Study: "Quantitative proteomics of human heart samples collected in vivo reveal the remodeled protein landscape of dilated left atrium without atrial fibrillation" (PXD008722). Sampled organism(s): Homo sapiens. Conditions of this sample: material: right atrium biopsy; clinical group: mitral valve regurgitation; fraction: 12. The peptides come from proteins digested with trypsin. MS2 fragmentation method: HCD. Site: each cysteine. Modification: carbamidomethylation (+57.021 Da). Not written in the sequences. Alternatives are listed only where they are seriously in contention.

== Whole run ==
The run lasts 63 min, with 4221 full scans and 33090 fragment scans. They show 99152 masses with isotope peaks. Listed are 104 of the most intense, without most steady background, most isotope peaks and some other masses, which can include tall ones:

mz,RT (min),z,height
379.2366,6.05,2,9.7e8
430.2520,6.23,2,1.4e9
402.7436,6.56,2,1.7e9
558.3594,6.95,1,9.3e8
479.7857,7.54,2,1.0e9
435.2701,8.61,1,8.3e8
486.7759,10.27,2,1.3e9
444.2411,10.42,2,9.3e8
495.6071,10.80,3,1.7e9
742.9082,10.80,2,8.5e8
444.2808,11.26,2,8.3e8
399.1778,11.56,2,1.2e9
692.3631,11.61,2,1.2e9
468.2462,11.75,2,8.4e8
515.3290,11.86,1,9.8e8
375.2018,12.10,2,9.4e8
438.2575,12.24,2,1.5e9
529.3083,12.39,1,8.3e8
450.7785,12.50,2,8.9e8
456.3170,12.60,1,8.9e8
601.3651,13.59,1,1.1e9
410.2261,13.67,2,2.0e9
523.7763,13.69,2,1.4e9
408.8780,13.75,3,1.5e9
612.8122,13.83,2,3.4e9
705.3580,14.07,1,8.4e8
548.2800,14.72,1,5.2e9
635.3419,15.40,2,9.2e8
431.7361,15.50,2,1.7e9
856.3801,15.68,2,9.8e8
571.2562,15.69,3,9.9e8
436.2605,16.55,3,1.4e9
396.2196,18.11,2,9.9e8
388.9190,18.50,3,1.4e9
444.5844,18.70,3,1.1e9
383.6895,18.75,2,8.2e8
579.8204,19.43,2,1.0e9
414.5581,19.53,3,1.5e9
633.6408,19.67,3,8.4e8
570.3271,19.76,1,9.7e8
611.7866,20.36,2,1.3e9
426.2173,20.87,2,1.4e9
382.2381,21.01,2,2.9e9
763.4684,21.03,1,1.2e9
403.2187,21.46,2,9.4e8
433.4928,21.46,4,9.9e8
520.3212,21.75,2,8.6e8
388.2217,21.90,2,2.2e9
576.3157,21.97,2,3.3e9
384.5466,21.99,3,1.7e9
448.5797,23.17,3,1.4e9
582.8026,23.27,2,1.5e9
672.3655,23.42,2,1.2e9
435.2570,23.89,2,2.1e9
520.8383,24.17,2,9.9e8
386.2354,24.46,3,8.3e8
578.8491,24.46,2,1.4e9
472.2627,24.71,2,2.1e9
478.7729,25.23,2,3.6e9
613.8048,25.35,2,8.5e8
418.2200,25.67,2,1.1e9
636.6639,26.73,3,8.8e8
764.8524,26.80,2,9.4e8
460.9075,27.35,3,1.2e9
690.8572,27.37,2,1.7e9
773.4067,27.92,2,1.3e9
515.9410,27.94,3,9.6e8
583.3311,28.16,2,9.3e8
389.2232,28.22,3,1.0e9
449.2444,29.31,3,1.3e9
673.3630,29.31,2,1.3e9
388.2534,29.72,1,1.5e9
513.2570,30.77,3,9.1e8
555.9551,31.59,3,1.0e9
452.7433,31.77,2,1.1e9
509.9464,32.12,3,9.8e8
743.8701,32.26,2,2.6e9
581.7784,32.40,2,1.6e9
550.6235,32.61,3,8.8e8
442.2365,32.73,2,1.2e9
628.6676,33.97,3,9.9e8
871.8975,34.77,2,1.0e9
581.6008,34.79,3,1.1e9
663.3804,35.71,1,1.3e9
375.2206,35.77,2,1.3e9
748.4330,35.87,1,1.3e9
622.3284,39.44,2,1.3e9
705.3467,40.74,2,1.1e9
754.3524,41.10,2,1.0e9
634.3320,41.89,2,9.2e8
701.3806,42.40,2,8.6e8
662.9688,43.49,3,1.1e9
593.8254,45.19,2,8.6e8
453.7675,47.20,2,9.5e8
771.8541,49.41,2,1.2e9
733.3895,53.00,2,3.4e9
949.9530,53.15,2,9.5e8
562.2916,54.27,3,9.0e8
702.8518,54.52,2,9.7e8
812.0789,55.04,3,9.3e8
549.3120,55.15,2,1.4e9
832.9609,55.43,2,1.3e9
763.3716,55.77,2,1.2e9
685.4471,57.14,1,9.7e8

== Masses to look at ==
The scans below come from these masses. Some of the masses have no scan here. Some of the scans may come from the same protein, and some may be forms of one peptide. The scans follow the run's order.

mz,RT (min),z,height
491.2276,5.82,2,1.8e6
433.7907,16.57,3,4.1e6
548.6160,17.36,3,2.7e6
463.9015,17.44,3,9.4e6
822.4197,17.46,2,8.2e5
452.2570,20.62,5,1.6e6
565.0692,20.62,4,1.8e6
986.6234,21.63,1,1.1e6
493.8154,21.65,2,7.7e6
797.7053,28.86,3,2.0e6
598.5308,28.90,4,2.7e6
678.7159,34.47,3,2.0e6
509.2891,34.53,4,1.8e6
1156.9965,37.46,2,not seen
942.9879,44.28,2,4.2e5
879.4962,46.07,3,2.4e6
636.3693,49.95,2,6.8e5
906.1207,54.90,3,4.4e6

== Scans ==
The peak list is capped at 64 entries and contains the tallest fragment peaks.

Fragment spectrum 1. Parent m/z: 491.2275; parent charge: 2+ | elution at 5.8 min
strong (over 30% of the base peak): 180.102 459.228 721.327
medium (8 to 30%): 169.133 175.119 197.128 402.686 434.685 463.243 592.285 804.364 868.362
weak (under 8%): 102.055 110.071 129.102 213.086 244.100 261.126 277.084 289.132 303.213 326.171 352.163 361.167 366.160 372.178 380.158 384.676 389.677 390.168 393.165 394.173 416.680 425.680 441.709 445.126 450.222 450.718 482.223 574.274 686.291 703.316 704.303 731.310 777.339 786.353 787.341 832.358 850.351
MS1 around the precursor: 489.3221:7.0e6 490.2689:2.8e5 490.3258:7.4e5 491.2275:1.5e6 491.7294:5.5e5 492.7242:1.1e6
Proposed peptide: LM[Oxidation]EECKR, high
Protein: Vesicle-associated membrane protein-associated protein A (VAPA, Q9P0L0)
Fragment assignments: 175.119 is y1 | 303.213 is y2 | 463.243 is y3 | 592.285 is y4 | 721.327 is y5 | 361.167 is y5^2 | 868.362 is y6 | 434.685 is y6^2 | 261.126 is b2 | 390.168 is b3 | 574.274 is y4-H2O | 703.316 is y5-H2O | 704.303 is y5-NH3 | 352.163 is y5-H2O^2 | 804.364 is y6-CH4SO | 850.351 is y6-H2O | 402.686 is y6-CH4SO^2 | 425.680 is y6-H2O^2 | 197.128 is b2-CH4SO | 326.171 is b3-CH4SO | 459.228 is precursor-CH4SO^2 | 482.223 is precursor-H2O^2 | 277.084 is int M[Oxidation]E | 289.132 is int CK | 102.055 is imm E

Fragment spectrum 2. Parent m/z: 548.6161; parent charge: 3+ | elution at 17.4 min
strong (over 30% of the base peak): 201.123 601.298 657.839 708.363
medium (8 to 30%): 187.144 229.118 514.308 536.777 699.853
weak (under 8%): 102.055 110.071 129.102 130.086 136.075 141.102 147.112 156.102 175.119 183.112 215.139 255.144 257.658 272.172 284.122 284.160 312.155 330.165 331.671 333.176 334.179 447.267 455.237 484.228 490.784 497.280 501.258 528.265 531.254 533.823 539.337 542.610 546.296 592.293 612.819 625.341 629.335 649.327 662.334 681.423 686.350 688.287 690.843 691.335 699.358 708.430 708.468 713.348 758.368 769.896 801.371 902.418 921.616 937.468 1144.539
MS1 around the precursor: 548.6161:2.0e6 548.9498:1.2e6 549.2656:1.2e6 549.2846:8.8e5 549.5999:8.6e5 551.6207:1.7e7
Proposed peptide: DITLEASREN[Deamidated]NKPR, high
Protein: Serine/threonine-protein phosphatase 2A 55 kDa regulatory subunit B alpha isoform (PPP2R2A, P63151)
Fragment assignments: 175.119 is y1 | 272.172 is y2 | 514.308 is y4 | 257.658 is y4^2 | 629.335 is y5 | 501.258 is y8^2 | 536.777 is y9^2 | 601.298 is y10^2 | 657.839 is y11^2 | 708.363 is y12^2 | 229.118 is b2 | 330.165 is b3 | 255.144 is y2-NH3 | 497.280 is y4-NH3 | 528.265 is y9-NH3^2 | 592.293 is y10-H2O^2 | 649.327 is y11-NH3^2 | 699.358 is y12-H2O^2 | 699.853 is y12-NH3^2 | 312.155 is b3-H2O | 201.123 is a2 | 542.610 is precursor-H2O^3 | 187.144 is int IT-CO | 215.139 is int IT | 102.055 is imm E

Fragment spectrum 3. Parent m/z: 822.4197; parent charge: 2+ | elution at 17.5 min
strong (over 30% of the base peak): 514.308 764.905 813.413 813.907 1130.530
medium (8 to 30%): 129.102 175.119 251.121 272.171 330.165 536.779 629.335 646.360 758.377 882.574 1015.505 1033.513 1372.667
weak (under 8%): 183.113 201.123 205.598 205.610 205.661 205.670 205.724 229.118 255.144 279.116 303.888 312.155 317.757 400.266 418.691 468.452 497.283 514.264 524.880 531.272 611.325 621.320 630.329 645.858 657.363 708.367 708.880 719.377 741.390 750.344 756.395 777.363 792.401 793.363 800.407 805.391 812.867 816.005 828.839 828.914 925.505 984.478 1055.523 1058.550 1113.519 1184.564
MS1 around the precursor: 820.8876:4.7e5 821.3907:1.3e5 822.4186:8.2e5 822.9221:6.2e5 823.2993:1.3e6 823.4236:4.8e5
The same neutral mass as scan 2, in a different charge state and at about the same time. The peaks in common include scan 2's b2, b3, y1, y2, y4, y5, y9^2 and y12^2.
Proposed peptide: DITLEASREN[Deamidated]NKPR, high
Protein: Serine/threonine-protein phosphatase 2A 55 kDa regulatory subunit B alpha isoform (PPP2R2A, P63151)
Fragment assignments: 175.119 is y1 | 272.171 is y2 | 400.266 is y3 | 514.308 is y4 | 629.335 is y5 | 758.377 is y6 | 536.779 is y9^2 | 708.367 is y12^2 | 764.905 is y13^2 | 229.118 is b2 | 330.165 is b3 | 1015.505 is b9 | 1130.530 is b10 | 1372.667 is b12 | 255.144 is y2-NH3 | 497.283 is y4-NH3 | 984.478 is y8-NH3 | 1055.523 is y9-NH3 | 1184.564 is y10-NH3 | 756.395 is y13-NH3^2 | 312.155 is b3-H2O | 201.123 is a2 | 813.413 is precursor-H2O^2 | 813.907 is precursor-NH3^2

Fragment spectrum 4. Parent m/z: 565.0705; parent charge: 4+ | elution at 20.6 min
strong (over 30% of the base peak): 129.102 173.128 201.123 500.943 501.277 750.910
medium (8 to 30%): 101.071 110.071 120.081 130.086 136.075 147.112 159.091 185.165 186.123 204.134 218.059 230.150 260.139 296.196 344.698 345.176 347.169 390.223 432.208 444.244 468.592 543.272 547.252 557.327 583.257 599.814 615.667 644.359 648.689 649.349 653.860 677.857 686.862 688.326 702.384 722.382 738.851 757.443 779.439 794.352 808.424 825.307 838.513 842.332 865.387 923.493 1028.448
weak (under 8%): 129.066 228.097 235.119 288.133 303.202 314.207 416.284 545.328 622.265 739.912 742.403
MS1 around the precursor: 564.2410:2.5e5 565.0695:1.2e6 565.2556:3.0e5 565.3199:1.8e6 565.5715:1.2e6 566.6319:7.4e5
Proposed peptide: ISLVTKDPPHRPHPHELVGK, high
Protein: Transcription factor p65 (RELA, Q04206)
Fragment assignments: 147.112 is y1 | 204.134 is y2 | 303.202 is y3 | 416.284 is y4 | 545.328 is y5 | 779.439 is y7 | 390.223 is y7^2 | 653.860 is y11^2 | 702.384 is y12^2 | 468.592 is y12^3 | 750.910 is y13^2 | 500.943 is y13^3 | 808.424 is y14^2 | 615.667 is y16^3 | 648.689 is y17^3 | 201.123 is b2 | 314.207 is b3 | 757.443 is b7 | 739.912 is b13^2 | 129.102 is y1-H2O | 130.086 is y1-NH3 | 186.123 is y2-H2O | 742.403 is y13-NH3^2 | 296.196 is b3-H2O | 173.128 is a2 | 230.150 is int TK | 235.119 is int PH | 345.176 is int TKD | 444.244 is int VTKD | 722.382 is int PPHRPH | 110.071 is imm H | 501.277 is y13^3 M+1

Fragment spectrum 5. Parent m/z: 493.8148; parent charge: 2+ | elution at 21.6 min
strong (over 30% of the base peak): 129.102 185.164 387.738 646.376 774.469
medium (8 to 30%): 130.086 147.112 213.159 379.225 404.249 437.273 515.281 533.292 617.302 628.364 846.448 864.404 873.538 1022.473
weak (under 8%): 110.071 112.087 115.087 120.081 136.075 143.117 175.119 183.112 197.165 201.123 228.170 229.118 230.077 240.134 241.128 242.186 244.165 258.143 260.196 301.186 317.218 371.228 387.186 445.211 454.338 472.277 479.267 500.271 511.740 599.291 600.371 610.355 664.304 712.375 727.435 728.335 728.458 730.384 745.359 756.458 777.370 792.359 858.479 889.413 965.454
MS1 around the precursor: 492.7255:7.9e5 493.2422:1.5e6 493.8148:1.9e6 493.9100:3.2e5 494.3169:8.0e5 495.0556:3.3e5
Proposed peptide: LVKLESGLK, high
Protein: Hydroxyacylglutathione hydrolase, mitochondrial (HAGH, Q16775)
Fragment assignments: 147.112 is y1 | 260.196 is y2 | 317.218 is y3 | 404.249 is y4 | 533.292 is y5 | 646.376 is y6 | 774.469 is y7 | 387.738 is y7^2 | 873.538 is y8 | 437.273 is y8^2 | 213.159 is b2 | 454.338 is b4 | 727.435 is b7 | 129.102 is y1-H2O | 130.086 is y1-NH3 | 242.186 is y2-H2O | 515.281 is y5-H2O | 258.143 is y5-H2O^2 | 628.364 is y6-H2O | 756.458 is y7-H2O | 379.225 is y7-NH3^2 | 185.164 is a2 | 228.170 is int VK | 371.228 is int KLE | 387.186 is int LESG

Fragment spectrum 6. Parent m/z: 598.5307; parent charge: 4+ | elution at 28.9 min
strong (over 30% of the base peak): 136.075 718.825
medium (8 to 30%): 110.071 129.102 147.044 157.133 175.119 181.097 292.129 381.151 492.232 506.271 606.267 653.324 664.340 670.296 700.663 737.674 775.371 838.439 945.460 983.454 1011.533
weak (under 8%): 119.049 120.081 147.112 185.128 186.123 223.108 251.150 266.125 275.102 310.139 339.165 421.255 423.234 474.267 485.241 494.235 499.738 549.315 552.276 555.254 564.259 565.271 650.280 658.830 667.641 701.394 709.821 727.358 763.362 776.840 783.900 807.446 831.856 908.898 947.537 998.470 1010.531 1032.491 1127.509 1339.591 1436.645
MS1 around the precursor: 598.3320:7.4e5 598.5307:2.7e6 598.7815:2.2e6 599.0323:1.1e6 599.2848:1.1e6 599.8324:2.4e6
Proposed peptide: YQVAIHQDPPDECGKTEFTR, high
Protein: Isoform ATE1-2 of Arginyl-tRNA--protein transferase 1 (ATE1, O95260-2)
Fragment assignments: 175.119 is y1 | 423.234 is y3 | 552.276 is y4 | 653.324 is y5 | 838.439 is y7 | 998.470 is y8 | 499.738 is y8^2 | 1127.509 is y9 | 564.259 is y9^2 | 1339.591 is y11 | 670.296 is y11^2 | 1436.645 is y12 | 718.825 is y12^2 | 908.898 is y15^2 | 606.267 is y15^3 | 667.641 is y17^3 | 700.663 is y18^3 | 292.129 is b2 | 555.254 is y9-H2O^2 | 709.821 is y12-H2O^2 | 831.856 is y14-NH3^2 | 275.102 is b2-NH3 | 157.133 is int AI-CO | 185.128 is int AI | 186.123 is int GK | 251.150 is int IH | 266.125 is int HQ | 310.139 is int DPP | 381.151 is int HQD | 421.255 is int VAIH | 494.235 is int IHQD | 110.071 is imm H | 120.081 is imm F | 136.075 is imm Y

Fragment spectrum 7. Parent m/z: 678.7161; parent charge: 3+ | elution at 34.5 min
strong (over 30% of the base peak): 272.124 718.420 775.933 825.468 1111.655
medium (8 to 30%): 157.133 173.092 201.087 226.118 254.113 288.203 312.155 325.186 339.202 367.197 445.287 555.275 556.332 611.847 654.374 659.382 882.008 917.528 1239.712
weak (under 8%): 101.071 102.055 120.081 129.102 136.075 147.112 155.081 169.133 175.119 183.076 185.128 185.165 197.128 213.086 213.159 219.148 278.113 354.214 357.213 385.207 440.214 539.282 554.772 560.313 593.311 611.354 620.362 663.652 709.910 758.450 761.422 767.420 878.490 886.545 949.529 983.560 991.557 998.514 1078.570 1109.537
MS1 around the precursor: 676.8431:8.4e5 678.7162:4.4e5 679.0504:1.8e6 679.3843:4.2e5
Proposed peptide: EAAIVDPVQPQKVVDAARK, high
Protein: Hydroxyacylglutathione hydrolase, mitochondrial (HAGH, Q16775)
Fragment assignments: 147.112 is y1 | 445.287 is y4 | 560.313 is y5 | 659.382 is y6 | 758.450 is y7 | 886.545 is y8 | 1111.655 is y10 | 556.332 is y10^2 | 1239.712 is y11 | 620.362 is y11^2 | 718.420 is y13^2 | 775.933 is y14^2 | 825.468 is y15^2 | 882.008 is y16^2 | 917.528 is y17^2 | 201.087 is b2 | 272.124 is b3 | 385.207 is b4 | 129.102 is y1-H2O | 611.354 is y11-H2O^2 | 611.847 is y11-NH3^2 | 709.910 is y13-NH3^2 | 767.420 is y14-NH3^2 | 183.076 is b2-H2O | 254.113 is b3-H2O | 367.197 is b4-H2O | 102.055 is a1 | 173.092 is a2 | 357.213 is a4 | 157.133 is int AI-CO | 169.133 is int PV-CO | 185.128 is int AI | 185.165 is int IV-CO | 197.128 is int PV | 213.086 is int DP | 213.159 is int IV | 226.118 is int QP | 312.155 is int VDP | 325.186 is int PVQ | 354.214 is int PQK | 440.214 is int DPVQ | 101.071 is imm Q

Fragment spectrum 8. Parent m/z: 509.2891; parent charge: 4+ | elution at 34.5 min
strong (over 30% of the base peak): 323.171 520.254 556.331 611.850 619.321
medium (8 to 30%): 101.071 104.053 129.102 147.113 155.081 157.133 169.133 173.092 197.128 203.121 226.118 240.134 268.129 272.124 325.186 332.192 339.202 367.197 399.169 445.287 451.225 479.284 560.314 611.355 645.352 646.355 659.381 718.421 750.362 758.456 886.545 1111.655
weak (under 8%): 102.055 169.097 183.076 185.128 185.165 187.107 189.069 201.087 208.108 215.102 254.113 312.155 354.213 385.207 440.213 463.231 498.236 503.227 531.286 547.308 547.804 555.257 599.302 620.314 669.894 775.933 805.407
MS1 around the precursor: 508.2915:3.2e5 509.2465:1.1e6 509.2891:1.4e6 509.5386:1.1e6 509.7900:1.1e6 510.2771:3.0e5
The same neutral mass as scan 7, at another charge and at about the same time. The peaks in common include scan 7's y5, y6, y7, y8, y10, y10^2, y13^2 and y14^2.
Proposed peptide: EAAIVDPVQPQKVVDAARK, high
Protein: Hydroxyacylglutathione hydrolase, mitochondrial (HAGH, Q16775)
Fragment assignments: 147.113 is y1 | 445.287 is y4 | 560.314 is y5 | 659.381 is y6 | 758.456 is y7 | 886.545 is y8 | 1111.655 is y10 | 556.331 is y10^2 | 669.894 is y12^2 | 718.421 is y13^2 | 479.284 is y13^3 | 775.933 is y14^2 | 201.087 is b2 | 272.124 is b3 | 385.207 is b4 | 599.302 is b6 | 129.102 is y1-H2O | 611.355 is y11-H2O^2 | 611.850 is y11-NH3^2 | 183.076 is b2-H2O | 254.113 is b3-H2O | 367.197 is b4-H2O | 102.055 is a1 | 173.092 is a2 | 312.155 is int VDP | 325.186 is int PVQ | 354.213 is int PQK | 440.213 is int DPVQ | 101.071 is imm Q

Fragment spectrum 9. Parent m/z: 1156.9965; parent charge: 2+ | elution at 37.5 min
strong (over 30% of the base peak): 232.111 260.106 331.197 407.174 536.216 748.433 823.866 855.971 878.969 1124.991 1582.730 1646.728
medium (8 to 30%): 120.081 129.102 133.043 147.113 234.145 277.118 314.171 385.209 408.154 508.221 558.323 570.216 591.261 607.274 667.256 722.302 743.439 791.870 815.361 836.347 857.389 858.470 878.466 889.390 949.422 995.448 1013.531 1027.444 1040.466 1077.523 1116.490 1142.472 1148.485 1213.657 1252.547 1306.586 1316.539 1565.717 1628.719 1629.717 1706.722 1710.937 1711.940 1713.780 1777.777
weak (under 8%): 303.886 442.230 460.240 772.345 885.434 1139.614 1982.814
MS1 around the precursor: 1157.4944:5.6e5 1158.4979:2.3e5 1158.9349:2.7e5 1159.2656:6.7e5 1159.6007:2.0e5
Proposed peptide: CVFEMPNENDKLNDM[Oxidation]EPSK, high
Protein: Vesicle-associated membrane protein-associated protein A (VAPA, Q9P0L0)
Fragment assignments: 147.113 is y1 | 234.145 is y2 | 331.197 is y3 | 460.240 is y4 | 607.274 is y5 | 722.302 is y6 | 836.347 is y7 | 949.422 is y8 | 1077.523 is y9 | 1306.586 is y11 | 1646.728 is y14 | 823.866 is y14^2 | 1777.777 is y15 | 889.390 is y15^2 | 1027.444 is y17^2 | 260.106 is b2 | 407.174 is b3 | 536.216 is b4 | 667.256 is b5 | 1706.722 is b14 | 129.102 is y1-H2O | 314.171 is y3-NH3 | 442.230 is y4-H2O | 772.345 is y7-CH4SO | 885.434 is y8-CH4SO | 1013.531 is y9-CH4SO | 1582.730 is y14-CH4SO | 1628.719 is y14-H2O | 1629.717 is y14-NH3 | 791.870 is y14-CH4SO^2 | 815.361 is y14-NH3^2 | 1713.780 is y15-CH4SO | 857.389 is y15-CH4SO^2 | 995.448 is y17-CH4SO^2 | 133.043 is a1 | 232.111 is a2 | 508.221 is a4 | 1124.991 is precursor-CH4SO^2 | 1148.485 is precursor-NH3^2 | 277.118 is int FE | 570.216 is int PNEND | 120.081 is imm F

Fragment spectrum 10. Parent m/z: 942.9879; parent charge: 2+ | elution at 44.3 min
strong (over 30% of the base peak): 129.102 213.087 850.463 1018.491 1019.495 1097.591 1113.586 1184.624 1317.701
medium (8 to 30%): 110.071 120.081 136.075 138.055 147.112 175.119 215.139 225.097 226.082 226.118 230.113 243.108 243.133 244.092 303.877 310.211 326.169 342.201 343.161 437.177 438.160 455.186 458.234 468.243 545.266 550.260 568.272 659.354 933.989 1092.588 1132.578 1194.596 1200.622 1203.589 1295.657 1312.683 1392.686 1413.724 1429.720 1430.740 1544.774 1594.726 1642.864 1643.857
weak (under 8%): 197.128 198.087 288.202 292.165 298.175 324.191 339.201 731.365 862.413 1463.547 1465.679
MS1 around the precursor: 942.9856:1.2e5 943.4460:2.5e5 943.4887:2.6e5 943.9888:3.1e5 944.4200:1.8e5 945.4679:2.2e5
Proposed peptide: QNPDIPQLEPSDYLKK, fairly high
Protein: Peroxisomal bifunctional enzyme (EHHADH, Q08426)
Fragment assignments: 147.112 is y1 | 850.463 is y7 | 1092.588 is y9 | 1317.701 is y11 | 659.354 is y11^2 | 1642.864 is y14 | 243.108 is b2 | 455.186 is b4 | 568.272 is b5 | 129.102 is y1-H2O | 225.097 is b2-H2O | 226.082 is b2-NH3 | 437.177 is b4-H2O | 438.160 is b4-NH3 | 550.260 is b5-H2O | 933.989 is precursor-H2O^2 | 326.169 is int PDI | 339.201 is int IPQ | 468.243 is int PQLE | 136.075 is imm Y | 1643.857 is y14 M+1

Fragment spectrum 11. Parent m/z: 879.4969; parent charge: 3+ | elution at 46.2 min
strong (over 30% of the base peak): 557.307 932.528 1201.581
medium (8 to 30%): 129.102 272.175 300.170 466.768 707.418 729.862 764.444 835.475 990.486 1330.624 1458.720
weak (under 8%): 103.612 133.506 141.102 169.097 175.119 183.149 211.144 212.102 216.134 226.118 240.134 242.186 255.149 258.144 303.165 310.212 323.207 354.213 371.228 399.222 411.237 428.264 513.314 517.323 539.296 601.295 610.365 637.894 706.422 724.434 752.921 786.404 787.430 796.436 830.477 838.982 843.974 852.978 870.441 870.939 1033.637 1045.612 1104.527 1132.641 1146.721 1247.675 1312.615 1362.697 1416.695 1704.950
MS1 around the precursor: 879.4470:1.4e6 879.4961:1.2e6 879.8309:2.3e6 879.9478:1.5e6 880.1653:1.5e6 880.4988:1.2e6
Proposed peptide: SKSPPKVPIVIQDDSLPAGPPPQIR, high
Protein: SUZ RNA-binding domain-containing (SZRD1, Q7Z422)
Fragment assignments: 175.119 is y1 | 513.314 is y4 | 610.365 is y5 | 707.418 is y6 | 354.213 is y6^2 | 764.444 is y7 | 835.475 is y8 | 932.528 is y9 | 466.768 is y9^2 | 1045.612 is y10 | 1132.641 is y11 | 1247.675 is y12 | 1362.697 is y13 | 216.134 is b2 | 303.165 is b3 | 724.434 is b7 | 1033.637 is b10 | 517.323 is b10^2 | 1146.721 is b11 | 637.894 is b12^2 | 752.921 is b14^2 | 796.436 is b15^2 | 1704.950 is b16 | 852.978 is b16^2 | 240.134 is b5-H2O^2 | 706.422 is b7-H2O | 787.430 is b15-H2O^2 | 843.974 is b16-H2O^2 | 141.102 is int PA-CO | 169.097 is int PA | 183.149 is int PI-CO | 211.144 is int PI | 226.118 is int PQ | 310.212 is int VPI | 323.207 is int PPK
Probably mixed in: WLKEPNPEAEELFR, 2+, precursor 879.45. Ions: 300.170 is b2 | 428.264 is b3 | 557.307 is b4 | 990.486 is y8 | 1104.527 is y9 | 1201.581 is y10 | 1330.624 is y11 | 1458.720 is y12

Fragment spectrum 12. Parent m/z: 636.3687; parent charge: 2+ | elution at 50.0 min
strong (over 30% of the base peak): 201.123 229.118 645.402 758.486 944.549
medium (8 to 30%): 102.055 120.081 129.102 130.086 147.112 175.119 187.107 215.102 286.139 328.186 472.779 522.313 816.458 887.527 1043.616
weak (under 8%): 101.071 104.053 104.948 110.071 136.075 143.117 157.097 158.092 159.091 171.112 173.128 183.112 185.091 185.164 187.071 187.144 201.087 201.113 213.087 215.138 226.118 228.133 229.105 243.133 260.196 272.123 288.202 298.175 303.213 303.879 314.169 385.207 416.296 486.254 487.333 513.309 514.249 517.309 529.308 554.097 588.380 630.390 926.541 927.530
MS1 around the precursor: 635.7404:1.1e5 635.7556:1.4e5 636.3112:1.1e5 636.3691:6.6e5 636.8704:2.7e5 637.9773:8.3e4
Proposed peptide: DLVGELGTALRK, high
Protein: Tissue alpha-L-fucosidase (FUCA1, P04066)
Fragment assignments: 147.112 is y1 | 303.213 is y2 | 416.296 is y3 | 487.333 is y4 | 588.380 is y5 | 645.402 is y6 | 758.486 is y7 | 887.527 is y8 | 944.549 is y9 | 472.779 is y9^2 | 1043.616 is y10 | 522.313 is y10^2 | 229.118 is b2 | 328.186 is b3 | 385.207 is b4 | 514.249 is b5 | 129.102 is y1-H2O | 130.086 is y1-NH3 | 926.541 is y9-H2O | 927.530 is y9-NH3 | 513.309 is y10-H2O^2 | 201.123 is a2 | 486.254 is a5 | 143.117 is int LG-CO | 157.097 is int VG | 171.112 is int LG | 187.071 is int GE | 215.138 is int EL-CO | 243.133 is int EL | 286.139 is int VGE | 102.055 is imm E

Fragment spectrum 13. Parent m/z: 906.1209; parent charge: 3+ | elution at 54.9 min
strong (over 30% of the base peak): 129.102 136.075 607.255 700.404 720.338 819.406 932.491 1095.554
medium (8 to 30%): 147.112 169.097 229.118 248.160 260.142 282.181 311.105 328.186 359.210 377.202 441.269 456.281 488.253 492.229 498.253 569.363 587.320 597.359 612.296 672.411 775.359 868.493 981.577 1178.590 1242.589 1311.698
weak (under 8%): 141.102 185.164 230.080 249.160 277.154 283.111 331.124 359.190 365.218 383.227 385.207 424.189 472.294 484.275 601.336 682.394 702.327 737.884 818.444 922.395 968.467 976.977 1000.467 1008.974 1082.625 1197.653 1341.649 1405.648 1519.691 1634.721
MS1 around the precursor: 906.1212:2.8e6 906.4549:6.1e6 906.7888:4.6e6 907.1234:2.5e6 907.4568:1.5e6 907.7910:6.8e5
Proposed peptide: MKVEVLPALTDNYM[Oxidation]YLVIDDETK, high
Protein: Hydroxyacylglutathione hydrolase, mitochondrial (HAGH, Q16775)
Fragment assignments: 147.112 is y1 | 248.160 is y2 | 377.202 is y3 | 492.229 is y4 | 607.255 is y5 | 720.338 is y6 | 819.406 is y7 | 932.491 is y8 | 1095.554 is y9 | 1242.589 is y10 | 1405.648 is y11 | 1519.691 is y12 | 1634.721 is y13 | 1008.974 is y17^2 | 260.142 is b2 | 359.210 is b3 | 488.253 is b4 | 587.320 is b5 | 700.404 is b6 | 868.493 is b8 | 981.577 is b9 | 1082.625 is b10 | 1197.653 is b11 | 1311.698 is b12 | 737.884 is b13^2 | 129.102 is y1-H2O | 359.190 is y3-H2O | 702.327 is y6-H2O | 1178.590 is y10-CH4SO | 1341.649 is y11-CH4SO | 976.977 is y17-CH4SO^2 | 1000.467 is y17-NH3^2 | 682.394 is b6-H2O | 672.411 is a6 | 141.102 is int PA-CO | 169.097 is int PA | 229.118 is int VE | 249.160 is int YL-CO | 277.154 is int YL | 282.181 is int LPA | 283.111 is int YM[Oxidation]-CO | 311.105 is int YM[Oxidation] | 328.186 is int VEV | 331.124 is int TDN | 383.227 is int PALT | 424.189 is int M[Oxidation]YL | 441.269 is int VEVL | 456.281 is int KVEV | 498.253 is int PALTD | 612.296 is int PALTDN | 136.075 is imm Y

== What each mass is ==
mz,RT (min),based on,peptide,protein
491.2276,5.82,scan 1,LM[Oxidation]EECKR,VAPA
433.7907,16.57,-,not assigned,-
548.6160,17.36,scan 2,DITLEASREN[Deamidated]NKPR,PPP2R2A
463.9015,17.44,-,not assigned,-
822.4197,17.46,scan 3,DITLEASREN[Deamidated]NKPR,PPP2R2A
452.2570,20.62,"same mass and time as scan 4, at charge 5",ISLVTKDPPHRPHPHELVGK,RELA
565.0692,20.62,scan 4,ISLVTKDPPHRPHPHELVGK,RELA
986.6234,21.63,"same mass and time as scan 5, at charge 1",LVKLESGLK,HAGH
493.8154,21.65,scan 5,LVKLESGLK,HAGH
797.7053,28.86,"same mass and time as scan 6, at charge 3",YQVAIHQDPPDECGKTEFTR,ATE1
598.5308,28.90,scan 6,YQVAIHQDPPDECGKTEFTR,ATE1
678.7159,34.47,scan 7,EAAIVDPVQPQKVVDAARK,HAGH
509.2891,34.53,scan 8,EAAIVDPVQPQKVVDAARK,HAGH
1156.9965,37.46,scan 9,CVFEMPNENDKLNDM[Oxidation]EPSK,VAPA
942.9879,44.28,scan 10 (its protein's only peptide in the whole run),QNPDIPQLEPSDYLKK,EHHADH (rests on one peptide)
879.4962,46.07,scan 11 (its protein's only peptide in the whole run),SKSPPKVPIVIQDDSLPAGPPPQIR,SZRD1 (rests on one peptide)
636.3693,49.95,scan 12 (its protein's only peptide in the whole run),DLVGELGTALRK,FUCA1 (rests on one peptide)
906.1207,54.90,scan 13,MKVEVLPALTDNYM[Oxidation]YLVIDDETK,HAGH

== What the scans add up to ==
- Scans 1 and 9: 2 peptides of Vesicle-associated membrane protein-associated protein A (VAPA, Q9P0L0). These scans cover residues 128-146 and 175-181 of its 249 residues.
- Scans 5, 7, 8 and 13: 3 peptides of Hydroxyacylglutathione hydrolase, mitochondrial (HAGH, Q16775). These scans cover residues 49-90 and 114-122 of its 308 residues.